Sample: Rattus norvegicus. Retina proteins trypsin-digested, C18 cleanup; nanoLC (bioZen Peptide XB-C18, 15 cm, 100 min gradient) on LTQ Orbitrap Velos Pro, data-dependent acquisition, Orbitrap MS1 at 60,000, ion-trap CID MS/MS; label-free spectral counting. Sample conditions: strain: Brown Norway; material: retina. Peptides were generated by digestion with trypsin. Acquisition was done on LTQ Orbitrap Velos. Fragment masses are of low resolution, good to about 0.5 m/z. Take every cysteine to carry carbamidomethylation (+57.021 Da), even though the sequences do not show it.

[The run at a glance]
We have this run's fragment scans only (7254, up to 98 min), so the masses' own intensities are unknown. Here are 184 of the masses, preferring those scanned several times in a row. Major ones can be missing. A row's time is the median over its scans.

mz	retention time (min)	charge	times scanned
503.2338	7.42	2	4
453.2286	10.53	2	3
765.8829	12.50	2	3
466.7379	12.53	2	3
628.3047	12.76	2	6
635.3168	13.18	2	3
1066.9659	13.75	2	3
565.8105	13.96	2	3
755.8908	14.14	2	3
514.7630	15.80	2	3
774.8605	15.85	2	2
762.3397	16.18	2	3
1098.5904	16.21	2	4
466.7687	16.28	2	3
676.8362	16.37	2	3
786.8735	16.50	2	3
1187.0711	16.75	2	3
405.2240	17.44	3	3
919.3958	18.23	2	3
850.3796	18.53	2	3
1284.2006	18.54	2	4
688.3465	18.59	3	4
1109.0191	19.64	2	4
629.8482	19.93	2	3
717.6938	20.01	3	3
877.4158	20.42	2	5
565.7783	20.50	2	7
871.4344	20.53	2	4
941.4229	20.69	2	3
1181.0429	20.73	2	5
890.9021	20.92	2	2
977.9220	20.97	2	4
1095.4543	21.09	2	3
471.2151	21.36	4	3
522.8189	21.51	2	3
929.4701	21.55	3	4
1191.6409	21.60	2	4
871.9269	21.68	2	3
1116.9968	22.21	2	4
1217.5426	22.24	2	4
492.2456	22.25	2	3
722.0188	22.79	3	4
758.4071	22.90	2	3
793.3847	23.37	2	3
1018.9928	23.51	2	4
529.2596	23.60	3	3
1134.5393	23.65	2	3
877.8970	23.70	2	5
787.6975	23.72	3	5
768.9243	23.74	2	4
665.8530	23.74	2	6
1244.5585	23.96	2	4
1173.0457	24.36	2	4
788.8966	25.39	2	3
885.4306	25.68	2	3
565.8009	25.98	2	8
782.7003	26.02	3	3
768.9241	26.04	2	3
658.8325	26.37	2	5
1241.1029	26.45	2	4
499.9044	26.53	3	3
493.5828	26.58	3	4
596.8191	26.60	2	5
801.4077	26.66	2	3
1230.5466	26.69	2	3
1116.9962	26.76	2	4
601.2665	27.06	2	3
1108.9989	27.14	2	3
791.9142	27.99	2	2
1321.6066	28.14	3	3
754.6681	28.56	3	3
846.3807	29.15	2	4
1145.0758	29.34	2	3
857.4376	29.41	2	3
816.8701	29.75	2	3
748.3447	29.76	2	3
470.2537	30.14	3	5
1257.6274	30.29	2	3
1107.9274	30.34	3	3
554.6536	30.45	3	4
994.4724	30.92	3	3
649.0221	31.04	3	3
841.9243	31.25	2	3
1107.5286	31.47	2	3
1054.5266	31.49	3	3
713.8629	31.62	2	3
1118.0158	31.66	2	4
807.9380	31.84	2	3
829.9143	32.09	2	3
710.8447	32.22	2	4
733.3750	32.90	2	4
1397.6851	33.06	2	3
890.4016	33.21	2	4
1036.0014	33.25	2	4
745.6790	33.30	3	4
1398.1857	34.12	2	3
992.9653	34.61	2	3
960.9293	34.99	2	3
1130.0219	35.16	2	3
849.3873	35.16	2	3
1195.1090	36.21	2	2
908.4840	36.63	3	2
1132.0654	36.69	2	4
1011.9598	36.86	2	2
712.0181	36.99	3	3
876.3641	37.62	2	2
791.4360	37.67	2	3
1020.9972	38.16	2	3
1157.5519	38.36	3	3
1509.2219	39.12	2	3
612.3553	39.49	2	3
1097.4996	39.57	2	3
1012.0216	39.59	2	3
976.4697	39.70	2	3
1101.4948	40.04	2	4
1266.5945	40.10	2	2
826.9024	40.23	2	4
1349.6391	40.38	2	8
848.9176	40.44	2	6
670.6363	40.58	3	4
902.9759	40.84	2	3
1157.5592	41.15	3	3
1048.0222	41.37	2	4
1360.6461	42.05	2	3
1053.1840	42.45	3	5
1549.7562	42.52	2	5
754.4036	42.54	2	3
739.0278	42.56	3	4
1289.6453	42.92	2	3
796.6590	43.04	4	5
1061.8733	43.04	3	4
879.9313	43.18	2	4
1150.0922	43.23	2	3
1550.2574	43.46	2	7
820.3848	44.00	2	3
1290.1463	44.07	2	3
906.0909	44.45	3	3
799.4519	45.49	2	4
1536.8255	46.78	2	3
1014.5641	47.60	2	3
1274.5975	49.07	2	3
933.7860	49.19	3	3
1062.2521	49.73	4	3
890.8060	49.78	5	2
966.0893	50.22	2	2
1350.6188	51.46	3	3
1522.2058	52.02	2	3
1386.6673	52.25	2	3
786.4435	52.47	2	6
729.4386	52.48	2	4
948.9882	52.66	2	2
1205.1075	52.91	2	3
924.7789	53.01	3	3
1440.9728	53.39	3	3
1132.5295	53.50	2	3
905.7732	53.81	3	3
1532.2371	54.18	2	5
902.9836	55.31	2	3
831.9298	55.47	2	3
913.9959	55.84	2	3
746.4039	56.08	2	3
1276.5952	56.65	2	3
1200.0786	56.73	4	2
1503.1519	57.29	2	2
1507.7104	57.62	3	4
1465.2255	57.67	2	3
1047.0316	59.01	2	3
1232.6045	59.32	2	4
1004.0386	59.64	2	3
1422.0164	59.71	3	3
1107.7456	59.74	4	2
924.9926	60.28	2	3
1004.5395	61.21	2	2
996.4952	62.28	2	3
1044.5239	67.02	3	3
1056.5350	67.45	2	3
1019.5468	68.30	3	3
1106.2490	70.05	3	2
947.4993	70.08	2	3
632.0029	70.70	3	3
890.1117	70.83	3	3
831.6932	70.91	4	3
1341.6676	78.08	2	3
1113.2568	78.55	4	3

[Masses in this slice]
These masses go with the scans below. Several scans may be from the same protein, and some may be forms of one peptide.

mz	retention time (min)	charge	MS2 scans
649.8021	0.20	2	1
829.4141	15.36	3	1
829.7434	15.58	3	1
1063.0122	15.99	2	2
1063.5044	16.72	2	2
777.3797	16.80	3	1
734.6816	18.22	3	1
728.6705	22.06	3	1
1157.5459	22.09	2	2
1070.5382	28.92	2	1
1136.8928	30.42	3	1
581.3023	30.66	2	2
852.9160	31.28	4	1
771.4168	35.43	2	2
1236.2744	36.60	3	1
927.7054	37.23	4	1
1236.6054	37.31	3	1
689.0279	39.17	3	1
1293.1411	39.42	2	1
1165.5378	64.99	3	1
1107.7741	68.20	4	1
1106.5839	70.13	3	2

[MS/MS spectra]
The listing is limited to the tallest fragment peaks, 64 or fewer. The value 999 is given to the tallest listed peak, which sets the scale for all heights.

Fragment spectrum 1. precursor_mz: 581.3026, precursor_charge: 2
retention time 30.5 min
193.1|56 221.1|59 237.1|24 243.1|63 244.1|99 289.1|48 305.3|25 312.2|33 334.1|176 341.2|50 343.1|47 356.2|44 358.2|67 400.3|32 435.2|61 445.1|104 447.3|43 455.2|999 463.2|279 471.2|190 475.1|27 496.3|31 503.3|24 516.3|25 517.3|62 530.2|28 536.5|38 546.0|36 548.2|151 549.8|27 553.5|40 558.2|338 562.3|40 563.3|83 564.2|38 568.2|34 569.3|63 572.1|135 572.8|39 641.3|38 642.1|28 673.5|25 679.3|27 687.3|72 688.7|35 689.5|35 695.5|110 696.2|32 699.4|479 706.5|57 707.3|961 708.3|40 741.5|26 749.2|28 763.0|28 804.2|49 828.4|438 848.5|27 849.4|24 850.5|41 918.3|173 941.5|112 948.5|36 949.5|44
Suggested sequence: GYLELMPNPK
Probability correct: 0.99
Source protein: Lengsin (Lgsn, Q7TT51)
Peaks accounted for: 193.1 a2, 221.1 b2, 244.1 y2, 334.1 b3, 358.2 y3, 435.2 a4, 445.1 b4-H2O, 455.2 y4, 463.2 b4, 471.2 y8++, 548.2 a5, 558.2 b5-H2O, 569.3 y5-NH3, 572.1 precursor-H2O++, 679.3 a6, 699.4 y6, 707.3 b6, 708.3 b6 13C, 828.4 y7, 918.3 b8, 941.5 y8

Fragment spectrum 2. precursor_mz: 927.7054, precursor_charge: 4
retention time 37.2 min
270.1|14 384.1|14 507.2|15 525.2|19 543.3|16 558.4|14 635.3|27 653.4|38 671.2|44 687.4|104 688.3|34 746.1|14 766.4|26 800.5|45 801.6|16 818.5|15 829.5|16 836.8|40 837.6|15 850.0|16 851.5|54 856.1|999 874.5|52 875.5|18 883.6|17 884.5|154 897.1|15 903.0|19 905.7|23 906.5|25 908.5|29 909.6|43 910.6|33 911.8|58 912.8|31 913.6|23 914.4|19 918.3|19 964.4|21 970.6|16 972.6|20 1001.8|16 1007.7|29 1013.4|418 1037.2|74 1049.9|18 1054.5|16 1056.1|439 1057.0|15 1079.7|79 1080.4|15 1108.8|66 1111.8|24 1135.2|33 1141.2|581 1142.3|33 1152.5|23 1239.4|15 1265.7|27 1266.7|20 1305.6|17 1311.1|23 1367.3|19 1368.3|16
Suggested sequence: SSLPSAGAPDAEFNPNTDHTRDNAQSLILPQLSSR via the M+1 peak
Probability correct: 0.45
Other possibilities: SSLPSAGAPDAEFNPNTDHTRDN(deam)AQSLILPQLSSR [0.10]; SSLPSAGAPDAEFNPNTDHTR(cit)DNAQSLILPQLSSR [0.10]; SSLPSAGAPDAEFNPNTDHTRDNAQ(deam)SLILPQLSSR [0.05]; something unlisted [0.30]
Source protein: Lengsin (Lgsn, Q7TT51), if the peptide is right
Fragments explained for the leading candidate: 653.4 b8-H2O, 671.2 b8, 687.4 y6, 688.3 y6 13C, 800.5 y7, 801.6 y7 13C, 1141.2 b22++

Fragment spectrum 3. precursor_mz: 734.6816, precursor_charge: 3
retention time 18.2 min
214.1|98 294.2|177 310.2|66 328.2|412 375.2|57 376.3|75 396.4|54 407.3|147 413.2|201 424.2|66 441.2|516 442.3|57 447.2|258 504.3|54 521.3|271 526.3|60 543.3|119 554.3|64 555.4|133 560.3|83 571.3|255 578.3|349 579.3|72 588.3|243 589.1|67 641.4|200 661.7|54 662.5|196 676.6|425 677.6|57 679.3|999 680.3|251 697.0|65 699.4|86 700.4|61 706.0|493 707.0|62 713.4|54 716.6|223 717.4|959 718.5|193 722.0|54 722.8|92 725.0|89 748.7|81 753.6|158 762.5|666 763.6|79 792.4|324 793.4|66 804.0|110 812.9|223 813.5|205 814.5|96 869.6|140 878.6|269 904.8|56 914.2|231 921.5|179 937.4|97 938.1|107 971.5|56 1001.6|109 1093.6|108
Suggested sequence: VTKPHLCSADGDEITMANSR
Probability correct: 0.99
Source protein: Lengsin (Lgsn, Q7TT51)
Peaks accounted for: 376.3 y3, 447.2 y4, 555.4 b10++, 560.3 y5-H2O, 578.3 y5, 579.3 y5 13C, 641.4 b12++, 676.6 b19+++, 679.3 y6, 680.3 y6 13C, 697.0 b13-H2O++, 706.0 b13++, 753.6 b14-H2O++, 762.5 b14++, 792.4 y7, 793.4 y7 13C, 804.0 b15-H2O++, 812.9 b15++, 869.6 b16-H2O++, 878.6 b16++, 914.2 b17++, 921.5 y8, 937.4 y17++, 1001.6 y18++, 1093.6 y10

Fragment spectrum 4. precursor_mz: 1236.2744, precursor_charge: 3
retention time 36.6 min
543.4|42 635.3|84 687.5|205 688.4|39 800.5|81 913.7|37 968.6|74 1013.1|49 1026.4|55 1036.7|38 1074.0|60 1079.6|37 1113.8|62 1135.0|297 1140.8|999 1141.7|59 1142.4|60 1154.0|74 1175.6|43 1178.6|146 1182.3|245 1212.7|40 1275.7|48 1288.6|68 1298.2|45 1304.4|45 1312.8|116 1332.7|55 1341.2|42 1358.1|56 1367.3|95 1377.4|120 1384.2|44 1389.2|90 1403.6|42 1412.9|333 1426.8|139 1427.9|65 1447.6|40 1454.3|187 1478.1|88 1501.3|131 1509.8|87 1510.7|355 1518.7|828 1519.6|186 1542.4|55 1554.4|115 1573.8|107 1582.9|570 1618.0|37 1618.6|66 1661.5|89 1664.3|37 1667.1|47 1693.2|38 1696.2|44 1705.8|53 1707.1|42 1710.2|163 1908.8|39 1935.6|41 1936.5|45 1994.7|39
Suggested sequence: SSLPSAGAPDAEFNPNTDHTRDNAQSLILPQLSSR
Probability correct: 0.99
Source protein: Lengsin (Lgsn, Q7TT51)
Peaks accounted for: 543.4 b6, 687.5 y6, 688.4 y6 13C, 800.5 y7, 913.7 y8, 968.6 y17++, 1013.1 y27+++, 1036.7 y28+++, 1113.8 y10, 1140.8 y32+++ or b22++, 1178.6 y33+++ or b34+++, 1182.3 y21++, 1212.7 b13-H2O, 1288.6 b25-H2O++, 1312.8 y12 or y23++, 1341.2 b26++, 1377.4 y24++, 1412.9 y25++, 1426.8 y13, 1427.9 y13 13C, 1454.3 b28++, 1509.8 y27-H2O++, 1510.7 b29++, 1518.7 y27++, 1554.4 y28++, 1573.8 y29-H2O++, 1582.9 y29++, 1618.6 y30++, 1710.2 y32++, 1908.8 b19

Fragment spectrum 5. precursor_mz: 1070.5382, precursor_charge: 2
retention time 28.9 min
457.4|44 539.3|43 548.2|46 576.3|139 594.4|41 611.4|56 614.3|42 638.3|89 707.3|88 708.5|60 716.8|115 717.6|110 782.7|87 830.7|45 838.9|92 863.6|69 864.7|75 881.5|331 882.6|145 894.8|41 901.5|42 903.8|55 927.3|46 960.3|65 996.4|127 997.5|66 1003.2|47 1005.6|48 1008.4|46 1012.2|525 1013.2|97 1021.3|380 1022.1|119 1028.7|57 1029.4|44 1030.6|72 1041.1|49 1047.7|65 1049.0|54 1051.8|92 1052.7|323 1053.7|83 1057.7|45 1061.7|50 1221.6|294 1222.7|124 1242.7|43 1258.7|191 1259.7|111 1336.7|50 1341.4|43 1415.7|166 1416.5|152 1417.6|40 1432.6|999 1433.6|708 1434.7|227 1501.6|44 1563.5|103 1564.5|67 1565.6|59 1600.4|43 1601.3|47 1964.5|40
Suggested sequence: GYLELMPNPKDNEVNHIR via the M+1 peak
Probability correct: 0.99
Source protein: Lengsin (Lgsn, Q7TT51)
Peaks accounted for: 539.3 y4, 548.2 a5, 576.3 b5, 611.4 y10++, 638.3 y5, 707.3 b6, 716.8 y12++, 782.7 y13++, 838.9 y14++, 881.5 y7, 882.6 y7 13C, 901.5 b8-NH3, 996.4 y8, 1221.6 y10, 1222.7 y10 13C, 1258.7 b11, 1259.7 b11 13C, 1415.7 y12-NH3, 1416.5 y12-NH3 13C, 1432.6 y12, 1433.6 y12 13C, 1501.6 b13

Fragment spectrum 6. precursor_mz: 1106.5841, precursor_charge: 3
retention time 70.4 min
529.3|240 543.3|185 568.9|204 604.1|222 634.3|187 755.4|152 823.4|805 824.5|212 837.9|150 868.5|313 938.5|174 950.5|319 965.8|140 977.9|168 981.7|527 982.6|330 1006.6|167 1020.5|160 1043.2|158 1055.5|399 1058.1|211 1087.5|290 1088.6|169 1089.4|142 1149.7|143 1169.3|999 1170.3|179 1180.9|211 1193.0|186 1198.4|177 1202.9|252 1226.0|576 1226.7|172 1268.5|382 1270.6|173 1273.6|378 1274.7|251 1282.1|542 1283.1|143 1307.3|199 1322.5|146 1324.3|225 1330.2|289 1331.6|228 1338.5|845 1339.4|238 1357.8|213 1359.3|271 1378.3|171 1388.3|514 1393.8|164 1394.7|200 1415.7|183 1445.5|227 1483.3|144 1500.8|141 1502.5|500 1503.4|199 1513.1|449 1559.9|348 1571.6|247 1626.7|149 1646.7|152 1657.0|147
Suggested sequence: SVKDLVILLYETALLSSGFSLEDPQTHAN(deam)R
Probability correct: 0.55
Other possibilities: SVKDLVILLYETALLSSGFSLEDPQ(deam)THANR [0.35]; something unlisted [0.10]
Too few site-determining ions to place the modification firmly.
Source protein: Heat shock protein HSP 90-alpha (Hsp90aa1, P82995)
Fragments explained for the leading candidate: 543.3 b5, 755.4 b7, 868.5 b8, 981.7 b9, 982.6 b9 13C, 1087.5 y20++, 1169.3 y21++, 1226.0 y22++, 1268.5 y11, 1282.1 y23++, 1338.5 y24++, 1357.8 b12-NH3, 1388.3 y25++, 1415.7 y12, 1502.5 y27++, 1559.9 y14, 1646.7 y15

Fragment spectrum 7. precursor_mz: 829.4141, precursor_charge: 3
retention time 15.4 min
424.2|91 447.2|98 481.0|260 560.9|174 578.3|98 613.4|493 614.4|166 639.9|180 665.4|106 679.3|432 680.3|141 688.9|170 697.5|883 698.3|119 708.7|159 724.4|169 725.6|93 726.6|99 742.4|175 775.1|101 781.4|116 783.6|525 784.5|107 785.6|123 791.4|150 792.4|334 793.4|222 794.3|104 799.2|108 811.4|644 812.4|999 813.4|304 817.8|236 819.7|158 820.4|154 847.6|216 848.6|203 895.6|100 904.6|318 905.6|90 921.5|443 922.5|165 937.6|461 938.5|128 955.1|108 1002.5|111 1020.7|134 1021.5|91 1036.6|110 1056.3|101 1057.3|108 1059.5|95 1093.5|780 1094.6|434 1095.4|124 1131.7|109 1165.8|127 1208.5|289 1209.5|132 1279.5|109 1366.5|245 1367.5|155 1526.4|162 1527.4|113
Compared with scan 3, the neutral mass is about 284.20 Da heavier. Shared peaks include that scan's y4, y5, y6, y7, y8, y10 and y17++. Moved by the same mass, divided by the ion's charge: that scan's b10++ to 697.5 (b12++ here), b12++ to 783.6 (b14++ here), b14++ to 904.6 (b16++ here), b15++ to 955.1 (b17++ here), b16++ to 1020.7 (b18++ here).
Suggested sequence: RKVTKPHLCSADGDEITMANSR
Probability correct: 0.99
Source protein: Lengsin (Lgsn, Q7TT51)
Peaks accounted for: 424.2 b7++, 447.2 y4, 481.0 b8++, 560.9 b9++, 578.3 y5, 613.4 b5, 614.4 b5 13C, 639.9 b11++, 679.3 y6, 680.3 y6 13C, 697.5 b12++, 783.6 b14++, 792.4 y7, 793.4 y7 13C, 811.4 y15-H2O++, 820.4 y15++, 847.6 b7, 895.6 b16-H2O++, 904.6 b16++, 921.5 y8, 922.5 y8 13C, 937.6 y17++, 955.1 b17++, 1020.7 b18++, 1036.6 y9, 1056.3 b19++, 1093.5 y10, 1094.6 y10 13C, 1165.8 y21++, 1208.5 y11, 1209.5 y11 13C, 1279.5 y12, 1366.5 y13, 1367.5 y13 13C

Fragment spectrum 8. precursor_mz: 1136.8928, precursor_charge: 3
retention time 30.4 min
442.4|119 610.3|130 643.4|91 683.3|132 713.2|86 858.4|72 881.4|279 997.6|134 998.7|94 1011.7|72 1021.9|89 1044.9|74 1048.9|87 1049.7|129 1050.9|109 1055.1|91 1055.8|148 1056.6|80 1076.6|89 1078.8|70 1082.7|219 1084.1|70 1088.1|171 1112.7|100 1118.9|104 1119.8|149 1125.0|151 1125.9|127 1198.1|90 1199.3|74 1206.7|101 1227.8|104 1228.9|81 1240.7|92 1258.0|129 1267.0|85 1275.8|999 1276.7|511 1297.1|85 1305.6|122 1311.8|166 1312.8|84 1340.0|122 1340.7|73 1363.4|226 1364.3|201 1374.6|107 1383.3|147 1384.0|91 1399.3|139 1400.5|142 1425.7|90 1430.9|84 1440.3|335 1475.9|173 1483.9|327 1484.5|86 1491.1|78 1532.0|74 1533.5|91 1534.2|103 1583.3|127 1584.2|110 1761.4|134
Suggested sequence: NQTADLSKPGSAESWSWHNAKDAQDQIPVVK via the M+1 peak
Probability correct: 0.99
Source protein: Lengsin (Lgsn, Q7TT51)
Peaks accounted for: 442.4 y4, 643.4 b6, 683.3 y6, 858.4 b8, 997.6 y9, 998.7 y9 13C, 1011.7 y17++, 1055.1 y18++ or b29+++, 1088.1 b30+++, 1112.7 y10, 1119.8 y19++, 1240.7 y11, 1275.8 y23++, 1305.6 b24++, 1311.8 y12, 1312.8 y12 13C, 1340.0 y24++, 1363.4 b25++, 1383.3 y25++, 1425.7 y13, 1430.9 y26-H2O++, 1483.9 b27++, 1583.3 y29++

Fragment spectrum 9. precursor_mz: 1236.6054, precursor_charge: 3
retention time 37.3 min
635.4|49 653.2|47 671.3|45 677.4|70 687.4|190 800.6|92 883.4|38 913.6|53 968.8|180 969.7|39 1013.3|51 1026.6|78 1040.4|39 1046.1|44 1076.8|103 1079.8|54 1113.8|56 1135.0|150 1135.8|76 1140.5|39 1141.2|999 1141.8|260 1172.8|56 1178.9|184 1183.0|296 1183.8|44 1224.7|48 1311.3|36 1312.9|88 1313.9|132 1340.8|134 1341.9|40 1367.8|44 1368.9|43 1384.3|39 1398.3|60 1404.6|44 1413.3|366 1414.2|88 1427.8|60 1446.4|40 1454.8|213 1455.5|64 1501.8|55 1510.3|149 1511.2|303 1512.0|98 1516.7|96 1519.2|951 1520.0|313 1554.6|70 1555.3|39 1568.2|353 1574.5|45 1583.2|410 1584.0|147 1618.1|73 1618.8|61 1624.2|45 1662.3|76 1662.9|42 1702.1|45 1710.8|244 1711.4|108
Relative to scan 4, the neutral mass is about 0.99 Da heavier. The peaks in common include scan 4's b28++, y6, y7, y8, y10, y25++, y29++ and y30++.
Suggested sequence: SSLPSAGAPDAEFNPNTDHTRDNAQ(deam)SLILPQLSSR
Probability correct: 0.55
Other possibilities: SSLPSAGAPDAEFNPNTDHTRDN(deam)AQSLILPQLSSR [0.35]; SSLPSAGAPDAEFNPN(deam)TDHTRDNAQSLILPQLSSR [0.05]
Too few site-determining ions to place the modification firmly.
Source protein: Lengsin (Lgsn, Q7TT51)
Fragments explained for the leading candidate: 671.3 b8, 687.4 y6, 800.6 y7, 883.4 b10, 913.6 y8, 1113.8 y10, 1141.2 b22++ or y32+++, 1178.9 y33+++ or b34+++, 1183.0 y21++, 1313.9 y12, 1398.3 b27++, 1413.3 y25++, 1427.8 y13, 1454.8 b28++, 1510.3 y27-H2O++, 1511.2 b29++, 1519.2 y27++, 1583.2 y29++, 1618.8 y30++, 1662.3 y31++, 1710.8 y32++

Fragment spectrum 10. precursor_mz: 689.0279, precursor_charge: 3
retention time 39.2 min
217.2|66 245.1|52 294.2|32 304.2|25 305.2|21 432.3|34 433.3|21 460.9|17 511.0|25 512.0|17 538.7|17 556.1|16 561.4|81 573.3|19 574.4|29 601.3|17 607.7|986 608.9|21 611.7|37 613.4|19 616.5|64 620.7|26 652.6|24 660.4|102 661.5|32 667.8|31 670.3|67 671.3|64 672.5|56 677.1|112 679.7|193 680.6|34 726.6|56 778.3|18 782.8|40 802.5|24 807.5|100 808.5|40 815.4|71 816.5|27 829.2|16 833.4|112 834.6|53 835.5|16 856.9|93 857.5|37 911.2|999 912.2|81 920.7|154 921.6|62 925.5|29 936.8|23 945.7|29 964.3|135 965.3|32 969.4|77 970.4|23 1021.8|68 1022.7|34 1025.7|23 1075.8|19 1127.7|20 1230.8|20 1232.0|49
Suggested sequence: HSQ(deam)FIGYPITLFVEKER
Probability correct: 0.85
Other possibilities: something unlisted [0.15]
Source protein: Heat shock protein HSP 90-alpha (Hsp90aa1, P82995)
Peaks accounted for: 304.2 y2, 432.3 y3, 561.4 y4, 607.7 y10-H2O++, 616.5 y10++, 660.4 y5, 661.5 y5 13C, 726.6 y12++, 807.5 y6, 808.5 y6 13C, 856.9 y14++, 920.7 y7, 921.6 y7 13C, 964.3 y16++, 1021.8 y8, 1022.7 y8 13C, 1232.0 y10

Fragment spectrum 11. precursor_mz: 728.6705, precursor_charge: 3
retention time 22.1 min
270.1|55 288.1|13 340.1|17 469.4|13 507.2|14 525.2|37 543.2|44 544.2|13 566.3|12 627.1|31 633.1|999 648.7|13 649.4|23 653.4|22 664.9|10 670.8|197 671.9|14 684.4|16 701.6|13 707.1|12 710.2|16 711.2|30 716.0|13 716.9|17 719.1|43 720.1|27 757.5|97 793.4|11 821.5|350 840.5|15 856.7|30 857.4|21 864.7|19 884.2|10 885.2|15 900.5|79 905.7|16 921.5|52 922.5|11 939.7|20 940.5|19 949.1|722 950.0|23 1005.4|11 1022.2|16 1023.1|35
Relative to scan 4, this peptide measures about 1522.81 Da lighter. Shared peaks include scan 4's b6. Shifted by that mass, divided by the ion's charge: scan 4's y27++ to 757.5 (y13++ here), y29++ to 821.5 (y15++ here), y30++ to 856.7 (y16++ here), y32++ to 949.1 (y18++ here).
Suggested sequence: SSLPSAGAPDAEFNPNTDHTR
Probability correct: 0.90
Source protein: Lengsin (Lgsn, Q7TT51)
Peaks accounted for: 270.1 b3-H2O, 525.2 b6-H2O, 543.2 b6, 544.2 b6 13C, 633.1 y18+++, 653.4 b8-H2O, 670.8 y19+++, 757.5 y13++, 821.5 y15++, 856.7 y16++, 900.5 y17++, 949.1 y18++

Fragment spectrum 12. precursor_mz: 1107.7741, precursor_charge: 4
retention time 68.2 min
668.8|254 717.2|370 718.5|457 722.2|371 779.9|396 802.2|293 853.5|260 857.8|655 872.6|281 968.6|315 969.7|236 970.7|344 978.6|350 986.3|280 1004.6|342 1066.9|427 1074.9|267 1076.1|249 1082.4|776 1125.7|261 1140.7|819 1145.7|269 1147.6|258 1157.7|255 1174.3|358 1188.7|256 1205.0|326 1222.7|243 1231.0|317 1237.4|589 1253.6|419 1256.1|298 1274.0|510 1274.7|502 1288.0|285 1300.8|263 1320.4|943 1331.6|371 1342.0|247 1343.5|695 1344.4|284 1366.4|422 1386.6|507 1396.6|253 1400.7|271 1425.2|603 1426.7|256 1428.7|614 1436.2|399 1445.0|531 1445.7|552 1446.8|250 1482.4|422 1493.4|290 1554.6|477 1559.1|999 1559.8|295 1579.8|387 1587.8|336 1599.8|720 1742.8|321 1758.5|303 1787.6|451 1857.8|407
Suggested sequence: AAEQAHLWAELVFLYDKYEEYDN(deam)AIITMMNHPTDAWK
Probability correct: 0.95
Source protein: Clathrin heavy chain 1 (Cltc, P11442)
Peaks accounted for: 717.2 y6, 857.8 y21+++ or b21+++, 968.6 y8, 969.7 y8 13C, 978.6 b9, 1074.9 b18++, 1140.7 y19++, 1331.6 y11, 1343.5 y22++ or b22++, 1386.6 y34+++, 1400.7 b23++, 1425.2 y23++, 1426.7 y12-H2O, 1436.2 b24++, 1579.8 b14, 1599.8 b27++, 1742.8 b15, 1787.6 b30++, 1857.8 b16

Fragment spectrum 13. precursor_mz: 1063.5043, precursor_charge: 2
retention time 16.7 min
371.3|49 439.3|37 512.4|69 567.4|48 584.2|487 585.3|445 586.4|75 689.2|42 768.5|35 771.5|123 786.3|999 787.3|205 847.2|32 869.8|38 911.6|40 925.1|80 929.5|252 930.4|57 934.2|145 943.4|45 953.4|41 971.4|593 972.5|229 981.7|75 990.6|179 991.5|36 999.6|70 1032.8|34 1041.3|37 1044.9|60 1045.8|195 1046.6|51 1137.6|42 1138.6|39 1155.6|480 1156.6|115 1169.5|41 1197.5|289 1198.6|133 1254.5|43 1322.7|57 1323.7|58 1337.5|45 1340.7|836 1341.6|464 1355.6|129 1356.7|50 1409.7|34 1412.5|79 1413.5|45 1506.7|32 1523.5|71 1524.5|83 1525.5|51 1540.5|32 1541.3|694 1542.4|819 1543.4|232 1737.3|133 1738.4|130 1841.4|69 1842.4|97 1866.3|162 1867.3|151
Suggested sequence: GARPSDSN(deam)GQPEGTGEPVELK
Probability correct: 0.99
Source protein: Lens fiber major intrinsic protein (Mip, P09011)
Peaks accounted for: 371.3 y3-H2O, 584.2 b6, 768.5 b8-H2O, 771.5 y7, 786.3 b8, 787.3 b8 13C, 925.1 b19-H2O++, 929.5 y9, 930.4 y9 13C, 934.2 b19++, 943.4 a10, 953.4 b10-H2O, 971.4 b10, 972.5 b10 13C, 990.6 b20++ or y19-H2O++, 999.6 y19++, 1137.6 y11-H2O, 1155.6 y11, 1156.6 y11 13C, 1169.5 a12, 1197.5 b12, 1198.6 b12 13C, 1254.5 b13, 1322.7 y13-H2O, 1323.7 y13-NH3, 1337.5 b14-H2O, 1340.7 y13, 1341.6 y13 13C, 1355.6 b14, 1356.7 b14 13C, 1412.5 b15, 1413.5 b15 13C, 1523.5 b16-H2O, 1524.5 b16-NH3, 1525.5 b16-NH3 13C, 1541.3 b16, 1542.4 y15, 1543.4 y15 13C

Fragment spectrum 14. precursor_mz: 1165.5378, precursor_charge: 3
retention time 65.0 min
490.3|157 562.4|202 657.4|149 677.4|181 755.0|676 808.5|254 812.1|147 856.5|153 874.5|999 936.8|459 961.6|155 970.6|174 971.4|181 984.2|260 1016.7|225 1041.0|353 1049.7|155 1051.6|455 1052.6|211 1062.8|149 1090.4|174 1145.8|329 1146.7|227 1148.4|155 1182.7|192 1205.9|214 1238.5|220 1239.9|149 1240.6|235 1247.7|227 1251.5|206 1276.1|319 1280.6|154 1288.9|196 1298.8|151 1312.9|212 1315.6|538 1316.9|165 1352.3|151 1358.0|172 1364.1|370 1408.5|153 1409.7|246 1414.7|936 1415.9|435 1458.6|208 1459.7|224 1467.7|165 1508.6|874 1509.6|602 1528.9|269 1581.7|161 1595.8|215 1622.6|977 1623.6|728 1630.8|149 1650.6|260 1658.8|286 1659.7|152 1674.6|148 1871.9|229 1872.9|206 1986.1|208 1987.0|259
Suggested sequence: FALNNPEMVEGLVLMNVN(deam)PCAEGWMDWAASK
Probability correct: 0.45
Other possibilities: FALNNPEMVEGLVLMN(deam)VNPCAEGWMDWAASK [0.30]; FALNNPEMVEGLVLMNVNPCAEGWMDWAASK via the M+1 peak [0.15]
Source protein: Protein NDRG1 (Ndrg1, Q6JE36)
Fragments explained for the leading candidate: 562.4 y5, 657.4 b6, 677.4 y6, 755.0 y13++, 808.5 y7, 936.8 b17++, 1016.7 b9, 1041.0 y18++, 1051.6 y9, 1052.6 y9 13C, 1090.4 y19++, 1145.8 b10, 1146.7 b10 13C, 1239.9 y22++, 1251.5 y11, 1280.6 y23-H2O++, 1315.6 b12, 1409.7 b25++, 1414.7 b13, 1415.9 b13 13C, 1508.6 y13, 1509.6 y13 13C, 1595.8 b28++, 1622.6 b29-H2O++, 1658.8 b15, 1659.7 b15 13C, 1674.6 y30++ or b30++, 1871.9 b17, 1872.9 b17 13C

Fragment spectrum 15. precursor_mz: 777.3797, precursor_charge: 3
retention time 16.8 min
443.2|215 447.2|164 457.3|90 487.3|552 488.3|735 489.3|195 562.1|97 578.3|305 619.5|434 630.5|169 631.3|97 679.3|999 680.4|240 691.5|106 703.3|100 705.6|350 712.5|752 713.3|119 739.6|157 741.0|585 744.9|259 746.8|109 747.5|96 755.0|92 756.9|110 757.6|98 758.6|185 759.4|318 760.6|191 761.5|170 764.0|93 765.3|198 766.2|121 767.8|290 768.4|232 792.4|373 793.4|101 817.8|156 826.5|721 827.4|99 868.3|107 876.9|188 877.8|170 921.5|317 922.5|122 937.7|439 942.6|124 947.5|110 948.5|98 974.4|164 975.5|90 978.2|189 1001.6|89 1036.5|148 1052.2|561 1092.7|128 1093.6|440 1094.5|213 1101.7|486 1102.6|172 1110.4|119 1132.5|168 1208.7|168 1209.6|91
Compared with scan 3, this peptide measures about 128.09 Da heavier. The peaks in common include that scan's y4, y5, y6, y7, y8, y10, y17++ and y18++. Shifted by that mass, divided by the ion's charge: that scan's b10++ to 619.5 (b11++ here), b12++ to 705.6 (b13++ here), b14++ to 826.5 (b15++ here), b16++ to 942.6 (b17++ here), b17++ to 978.2 (b18++ here).
Suggested sequence: KVTKPHLCSADGDEITMANSR
Probability correct: 0.99
Source protein: Lengsin (Lgsn, Q7TT51)
Peaks accounted for: 447.2 y4, 457.3 b4, 562.1 b10++, 578.3 y5, 619.5 b11++, 679.3 y6, 680.4 y6 13C, 691.5 b6, 705.6 b13++, 764.0 y14++, 792.4 y7, 793.4 y7 13C, 826.5 b15++, 921.5 y8, 922.5 y8 13C, 937.7 y17++, 942.6 b17++, 947.5 b8-NH3, 978.2 b18++, 1001.6 y18++, 1036.5 y9, 1052.2 y19++, 1093.6 y10, 1094.5 y10 13C, 1101.7 y20++, 1208.7 y11, 1209.6 y11 13C

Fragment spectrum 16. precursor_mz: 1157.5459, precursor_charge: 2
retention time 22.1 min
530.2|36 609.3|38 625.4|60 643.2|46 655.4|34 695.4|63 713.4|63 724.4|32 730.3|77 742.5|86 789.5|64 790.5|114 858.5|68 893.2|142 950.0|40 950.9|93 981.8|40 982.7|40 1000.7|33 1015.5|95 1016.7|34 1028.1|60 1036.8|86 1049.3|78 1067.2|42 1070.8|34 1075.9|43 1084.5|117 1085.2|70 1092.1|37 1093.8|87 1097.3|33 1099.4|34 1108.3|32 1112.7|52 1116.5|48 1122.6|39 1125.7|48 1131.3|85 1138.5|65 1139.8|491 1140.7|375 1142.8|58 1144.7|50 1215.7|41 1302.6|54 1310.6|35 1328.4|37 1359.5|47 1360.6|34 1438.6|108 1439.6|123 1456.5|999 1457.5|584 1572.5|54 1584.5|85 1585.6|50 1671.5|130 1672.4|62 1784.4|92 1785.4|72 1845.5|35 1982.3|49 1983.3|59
Suggested sequence: NQTADLSKPGSAESWSWHNAK
Probability correct: 0.99
Source protein: Lengsin (Lgsn, Q7TT51)
Peaks accounted for: 530.2 b5, 625.4 b6-H2O, 643.2 b6, 655.4 y5, 713.4 b7-NH3, 724.4 y6-H2O, 730.3 b7, 742.5 y6, 858.5 b8, 893.2 y16++, 950.9 y17++, 1015.5 y8, 1016.7 y8 13C, 1036.8 y19++, 1084.5 b20++, 1099.4 b11, 1144.7 y9, 1215.7 y10, 1302.6 y11, 1359.5 y12, 1360.6 y12 13C, 1438.6 y13-H2O, 1439.6 y13-NH3, 1456.5 y13, 1457.5 y13 13C, 1572.5 b15, 1584.5 y14, 1585.6 y14 13C, 1671.5 y15, 1672.4 y15 13C

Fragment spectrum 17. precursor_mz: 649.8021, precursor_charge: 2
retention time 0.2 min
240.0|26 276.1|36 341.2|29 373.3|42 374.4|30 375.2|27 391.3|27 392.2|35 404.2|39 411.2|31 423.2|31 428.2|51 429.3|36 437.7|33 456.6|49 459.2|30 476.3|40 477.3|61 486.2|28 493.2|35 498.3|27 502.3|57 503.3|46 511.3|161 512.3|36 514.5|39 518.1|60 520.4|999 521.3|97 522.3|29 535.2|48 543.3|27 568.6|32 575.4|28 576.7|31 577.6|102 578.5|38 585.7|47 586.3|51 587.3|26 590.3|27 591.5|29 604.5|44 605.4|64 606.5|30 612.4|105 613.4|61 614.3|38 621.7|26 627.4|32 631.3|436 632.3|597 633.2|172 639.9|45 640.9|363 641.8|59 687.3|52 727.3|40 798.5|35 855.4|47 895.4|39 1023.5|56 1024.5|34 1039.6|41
Suggested sequence: GSDPSGADAHKEK
Probability correct: 0.99
Source protein: Erythrocyte membrane protein band 4.1-like 2 (Epb41l2, A0A0G2K162)
Peaks accounted for: 276.1 y2, 404.2 y3, 511.3 y10-H2O++, 520.4 y10++, 612.4 y5, 640.9 precursor-H2O++, 687.3 b8, 727.3 y6, 798.5 y7, 855.4 y8, 895.4 b10, 1023.5 b11, 1024.5 b11 13C, 1039.6 y10

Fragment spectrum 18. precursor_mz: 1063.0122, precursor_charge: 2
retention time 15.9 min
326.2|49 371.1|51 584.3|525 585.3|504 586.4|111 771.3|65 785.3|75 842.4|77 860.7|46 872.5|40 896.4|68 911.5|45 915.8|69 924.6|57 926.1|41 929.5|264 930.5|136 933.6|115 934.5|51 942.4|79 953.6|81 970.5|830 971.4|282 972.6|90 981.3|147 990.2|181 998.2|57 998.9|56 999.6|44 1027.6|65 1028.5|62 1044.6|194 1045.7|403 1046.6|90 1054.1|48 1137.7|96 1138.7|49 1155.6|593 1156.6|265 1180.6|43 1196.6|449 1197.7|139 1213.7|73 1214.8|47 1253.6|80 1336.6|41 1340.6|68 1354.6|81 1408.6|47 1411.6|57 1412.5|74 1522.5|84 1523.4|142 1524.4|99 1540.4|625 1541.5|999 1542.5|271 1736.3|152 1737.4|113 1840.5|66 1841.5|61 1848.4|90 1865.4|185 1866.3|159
Compared with scan 13, this peptide measures about 0.98 Da lighter. Shared peaks include scan 13's b6, y9, y11 and y13.
Suggested sequence: GARPSDSNGQPEGTGEPVELK
Probability correct: 0.99
Source protein: Lens fiber major intrinsic protein (Mip, P09011)
Peaks accounted for: 371.1 y3-H2O, 584.3 b6, 785.3 b8, 842.4 b9, 872.5 y8, 911.5 y9-H2O, 929.5 y9, 930.5 y9 13C, 933.6 b19++, 942.4 a10, 970.5 b10, 971.4 b10 13C, 990.2 b20++ or y19-H2O++, 998.9 y19++, 1054.1 precursor-H2O++, 1137.7 y11-H2O, 1155.6 y11, 1156.6 y11 13C, 1196.6 b12, 1197.7 b12 13C, 1253.6 b13, 1336.6 b14-H2O, 1340.6 y13, 1354.6 b14, 1411.6 b15, 1522.5 b16-H2O, 1540.4 b16, 1541.5 y15, 1542.5 y15 13C

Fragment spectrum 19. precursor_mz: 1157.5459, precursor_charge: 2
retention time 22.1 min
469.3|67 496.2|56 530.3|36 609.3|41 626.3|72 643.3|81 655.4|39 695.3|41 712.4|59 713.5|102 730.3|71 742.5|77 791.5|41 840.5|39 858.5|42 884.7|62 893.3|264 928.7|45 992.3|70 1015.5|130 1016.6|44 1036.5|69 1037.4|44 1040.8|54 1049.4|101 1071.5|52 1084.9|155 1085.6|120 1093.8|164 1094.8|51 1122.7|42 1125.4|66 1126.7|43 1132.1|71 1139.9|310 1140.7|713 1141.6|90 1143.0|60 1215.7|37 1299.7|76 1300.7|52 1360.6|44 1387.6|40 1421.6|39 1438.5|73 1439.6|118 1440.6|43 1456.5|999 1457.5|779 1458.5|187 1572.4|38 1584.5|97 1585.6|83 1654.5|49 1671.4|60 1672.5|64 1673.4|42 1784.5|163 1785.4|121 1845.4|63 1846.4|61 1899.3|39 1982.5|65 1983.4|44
Same precursor as scan 16 and at about the same time. Recurring here: that scan's y5, y6, y8, y10, y13, y14, y16++ and y19++.
Suggested sequence: NQTADLSKPGSAESWSWHNAK
Probability correct: 0.99
Source protein: Lengsin (Lgsn, Q7TT51)
Peaks accounted for: 469.3 y4, 530.3 b5, 626.3 b6-NH3, 643.3 b6, 655.4 y5, 712.4 b7-H2O, 713.5 b7-NH3, 730.3 b7, 742.5 y6, 840.5 b8-H2O, 858.5 b8, 893.3 y16++, 928.7 y7, 1015.5 y8, 1016.6 y8 13C, 1036.5 y19++, 1049.4 b19++, 1071.5 a11, 1084.9 b20++, 1215.7 y10, 1299.7 b13, 1300.7 b13 13C, 1438.5 y13-H2O, 1439.6 y13-NH3, 1440.6 y13-NH3 13C, 1456.5 y13, 1457.5 y13 13C, 1584.5 y14, 1585.6 y14 13C

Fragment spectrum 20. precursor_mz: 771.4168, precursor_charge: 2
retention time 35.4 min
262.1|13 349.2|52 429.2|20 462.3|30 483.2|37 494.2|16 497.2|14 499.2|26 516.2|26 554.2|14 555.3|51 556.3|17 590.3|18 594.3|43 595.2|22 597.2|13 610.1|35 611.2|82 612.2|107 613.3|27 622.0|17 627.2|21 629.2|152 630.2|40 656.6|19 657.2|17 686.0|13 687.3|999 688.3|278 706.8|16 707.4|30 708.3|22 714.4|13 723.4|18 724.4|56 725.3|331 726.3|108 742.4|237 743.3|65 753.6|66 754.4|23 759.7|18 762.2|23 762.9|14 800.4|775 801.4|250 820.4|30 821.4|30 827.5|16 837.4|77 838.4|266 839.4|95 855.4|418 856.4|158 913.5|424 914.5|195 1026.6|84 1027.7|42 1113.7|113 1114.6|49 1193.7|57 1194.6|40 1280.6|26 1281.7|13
Compared with scan 4, this peptide measures about 2164.98 Da lighter. Shared peaks include scan 4's y6, y7, y8 and y10.
Suggested sequence: DNAQSLILPQLSSR
Probability correct: 0.99
Source protein: Lengsin (Lgsn, Q7TT51)
Peaks accounted for: 262.1 y2, 349.2 y3, 429.2 b4, 462.3 y4, 499.2 b5-NH3, 516.2 b5, 590.3 y5, 611.2 b6-H2O, 612.2 b6-NH3, 613.3 b6-NH3 13C, 629.2 b6, 630.2 b6 13C, 687.3 y6, 688.3 y6 13C, 724.4 b7-H2O, 725.3 b7-NH3, 726.3 b7-NH3 13C, 742.4 b7, 743.3 b7 13C, 800.4 y7, 801.4 y7 13C, 837.4 b8-H2O, 838.4 b8-NH3, 839.4 b8-NH3 13C, 855.4 b8, 856.4 b8 13C, 913.5 y8, 914.5 y8 13C, 1026.6 y9, 1027.7 y9 13C, 1113.7 y10, 1114.6 y10 13C, 1193.7 b11, 1194.6 b11 13C, 1280.6 b12, 1281.7 b12 13C

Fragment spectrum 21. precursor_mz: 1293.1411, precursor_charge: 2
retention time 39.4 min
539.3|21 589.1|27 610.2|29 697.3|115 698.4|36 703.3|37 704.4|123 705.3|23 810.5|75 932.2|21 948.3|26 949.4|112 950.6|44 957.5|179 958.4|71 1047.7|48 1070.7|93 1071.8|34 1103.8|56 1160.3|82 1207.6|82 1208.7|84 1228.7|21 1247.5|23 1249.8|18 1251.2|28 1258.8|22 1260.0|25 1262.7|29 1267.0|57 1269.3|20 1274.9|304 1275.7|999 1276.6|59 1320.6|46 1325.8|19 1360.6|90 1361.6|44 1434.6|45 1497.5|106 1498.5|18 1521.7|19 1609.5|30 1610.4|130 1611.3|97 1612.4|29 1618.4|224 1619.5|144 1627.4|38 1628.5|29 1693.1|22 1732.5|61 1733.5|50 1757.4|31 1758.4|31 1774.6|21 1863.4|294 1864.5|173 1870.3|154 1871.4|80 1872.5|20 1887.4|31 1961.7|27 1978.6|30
Suggested sequence: QHILNDMNPSNLHLFISAYNSR via the M+1 peak
Probability correct: 0.95
Source protein: Protein NDRG1 (Ndrg1, Q6JE36)
Peaks accounted for: 539.3 y4, 589.1 b5-NH3, 610.2 y5, 697.3 y6, 698.4 y6 13C, 703.3 b6-H2O, 704.4 b6-NH3, 705.3 b6-NH3 13C, 810.5 y7, 948.3 b8-H2O, 949.4 b8-NH3, 950.6 b8-NH3 13C, 957.5 y8, 958.4 y8 13C, 1070.7 y9, 1071.8 y9 13C, 1103.8 y19++, 1160.3 y20++, 1207.6 y10, 1228.7 y21++, 1247.5 b11-NH3, 1320.6 y11, 1360.6 b12-NH3, 1361.6 b12-NH3 13C, 1434.6 y12, 1497.5 b13-NH3, 1498.5 b13-NH3 13C, 1521.7 y13

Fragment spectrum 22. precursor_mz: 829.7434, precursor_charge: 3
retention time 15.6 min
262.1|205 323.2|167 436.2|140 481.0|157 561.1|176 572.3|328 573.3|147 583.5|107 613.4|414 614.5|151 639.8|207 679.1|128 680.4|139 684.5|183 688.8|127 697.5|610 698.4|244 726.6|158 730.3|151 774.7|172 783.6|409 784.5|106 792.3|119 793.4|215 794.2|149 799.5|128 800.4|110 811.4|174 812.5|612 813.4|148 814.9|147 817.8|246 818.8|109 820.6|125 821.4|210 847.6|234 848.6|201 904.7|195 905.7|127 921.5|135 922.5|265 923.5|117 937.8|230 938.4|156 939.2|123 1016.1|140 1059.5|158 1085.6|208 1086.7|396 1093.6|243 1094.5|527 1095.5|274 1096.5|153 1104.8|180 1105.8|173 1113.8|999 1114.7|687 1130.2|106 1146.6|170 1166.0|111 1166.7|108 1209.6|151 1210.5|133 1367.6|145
Relative to scan 7, the neutral mass is about 0.99 Da heavier. Shared peaks include that scan's b7, b8++, b9++, b11++, b12++, b14++, b16++ and y21++.
Suggested sequence: RKVTKPHLCSADGDEITMAN(deam)SR
Probability correct: 0.95
Source protein: Lengsin (Lgsn, Q7TT51)
Peaks accounted for: 262.1 y2, 481.0 b8++, 561.1 b9++, 613.4 b5, 614.5 b5 13C, 639.8 b11++, 680.4 y6, 684.5 y13++, 697.5 b12++, 783.6 b14++, 793.4 y7, 847.6 b7, 904.7 b16++, 922.5 y8, 923.5 y8 13C, 1094.5 y10, 1095.5 y10 13C, 1104.8 b20-H2O++, 1113.8 b20++, 1166.0 y21++, 1209.6 y11, 1210.5 y11 13C, 1367.6 y13

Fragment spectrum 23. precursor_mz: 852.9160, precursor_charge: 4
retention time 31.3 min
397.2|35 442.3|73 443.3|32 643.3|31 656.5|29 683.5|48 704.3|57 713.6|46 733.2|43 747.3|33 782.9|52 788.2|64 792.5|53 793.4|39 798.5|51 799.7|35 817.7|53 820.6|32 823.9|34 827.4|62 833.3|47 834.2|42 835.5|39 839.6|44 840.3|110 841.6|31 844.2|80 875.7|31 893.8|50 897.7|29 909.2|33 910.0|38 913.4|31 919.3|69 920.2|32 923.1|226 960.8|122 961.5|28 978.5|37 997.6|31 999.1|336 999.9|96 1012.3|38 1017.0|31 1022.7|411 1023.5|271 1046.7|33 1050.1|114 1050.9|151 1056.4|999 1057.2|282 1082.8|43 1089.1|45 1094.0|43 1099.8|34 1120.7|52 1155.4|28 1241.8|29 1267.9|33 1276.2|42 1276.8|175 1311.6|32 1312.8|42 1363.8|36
Suggested sequence: NQTADLSKPGSAESWSWHN(deam)AKDAQDQIPVVK
Probability correct: 0.80
Other possibilities: NQTADLSKPGSAESWSWHNAKDAQ(deam)DQIPVVK [0.10]
Too few site-determining ions to place the modification firmly.
Source protein: Lengsin (Lgsn, Q7TT51)
Fragments explained for the leading candidate: 397.2 b4-H2O, 442.3 y4, 643.3 b6, 683.5 y6, 798.5 y7, 840.3 b8-H2O, 875.7 y15++, 923.1 y25+++, 960.8 y26+++, 997.6 y9, 999.1 y27+++, 1022.7 y28+++, 1056.4 y29+++, 1276.2 y23++, 1363.8 b25++

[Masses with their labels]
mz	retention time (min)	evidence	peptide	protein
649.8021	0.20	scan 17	GSDPSGADAHKEK	Epb41l2
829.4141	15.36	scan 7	RKVTKPHLCSADGDEITMANSR	Lgsn
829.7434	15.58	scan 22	RKVTKPHLCSADGDEITMAN(deam)SR	Lgsn
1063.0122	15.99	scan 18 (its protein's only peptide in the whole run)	GARPSDSNGQPEGTGEPVELK	Mip (rests on one peptide)
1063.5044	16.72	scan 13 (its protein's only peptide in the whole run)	GARPSDSN(deam)GQPEGTGEPVELK	Mip (rests on one peptide)
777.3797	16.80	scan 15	KVTKPHLCSADGDEITMANSR	Lgsn
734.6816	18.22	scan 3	VTKPHLCSADGDEITMANSR	Lgsn
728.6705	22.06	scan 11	SSLPSAGAPDAEFNPNTDHTR	Lgsn
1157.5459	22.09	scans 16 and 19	NQTADLSKPGSAESWSWHNAK	Lgsn
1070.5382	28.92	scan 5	GYLELMPNPKDNEVNHIR via the M+1 peak	Lgsn
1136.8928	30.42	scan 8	NQTADLSKPGSAESWSWHNAKDAQDQIPVVK via the M+1 peak	Lgsn
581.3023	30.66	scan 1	GYLELMPNPK	Lgsn
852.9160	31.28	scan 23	NQTADLSKPGSAESWSWHN(deam)AKDAQDQIPVVK (site uncertain)	Lgsn
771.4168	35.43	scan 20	DNAQSLILPQLSSR	Lgsn
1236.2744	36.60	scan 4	SSLPSAGAPDAEFNPNTDHTRDNAQSLILPQLSSR	Lgsn
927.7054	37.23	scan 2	SSLPSAGAPDAEFNPNTDHTRDNAQSLILPQLSSR via the M+1 peak (only a guess)	Lgsn, if the peptide is right
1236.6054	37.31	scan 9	SSLPSAGAPDAEFNPNTDHTRDNAQ(deam)SLILPQLSSR (site uncertain)	Lgsn
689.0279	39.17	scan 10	HSQ(deam)FIGYPITLFVEKER	Hsp90aa1
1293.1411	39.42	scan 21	QHILNDMNPSNLHLFISAYNSR via the M+1 peak	Ndrg1
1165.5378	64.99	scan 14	FALNNPEMVEGLVLMNVN(deam)PCAEGWMDWAASK (modification uncertain)	Ndrg1
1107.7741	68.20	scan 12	AAEQAHLWAELVFLYDKYEEYDN(deam)AIITMMNHPTDAWK	Cltc
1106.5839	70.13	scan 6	SVKDLVILLYETALLSSGFSLEDPQTHAN(deam)R (site uncertain)	Hsp90aa1

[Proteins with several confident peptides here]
- Scans 1, 3, 4, 5, 7, 8, 9, 11, 15, 16, 19, 20, 22 and 23: 10 peptides of Lengsin (Lgsn, Q7TT51). These scans cover residues 33-54, 59-124 and 174-191 of its 561 residues. Scan 2 may belong here too.
- Scans 6 and 10: 2 peptides of Heat shock protein HSP 90-alpha (Hsp90aa1, P82995). These scans cover residues 210-226 and 659-688 of its 733 residues.
- Scans 14 and 21: 2 peptides of Protein NDRG1 (Ndrg1, Q6JE36). These scans cover residues 149-179 and 213-234 of its 394 residues.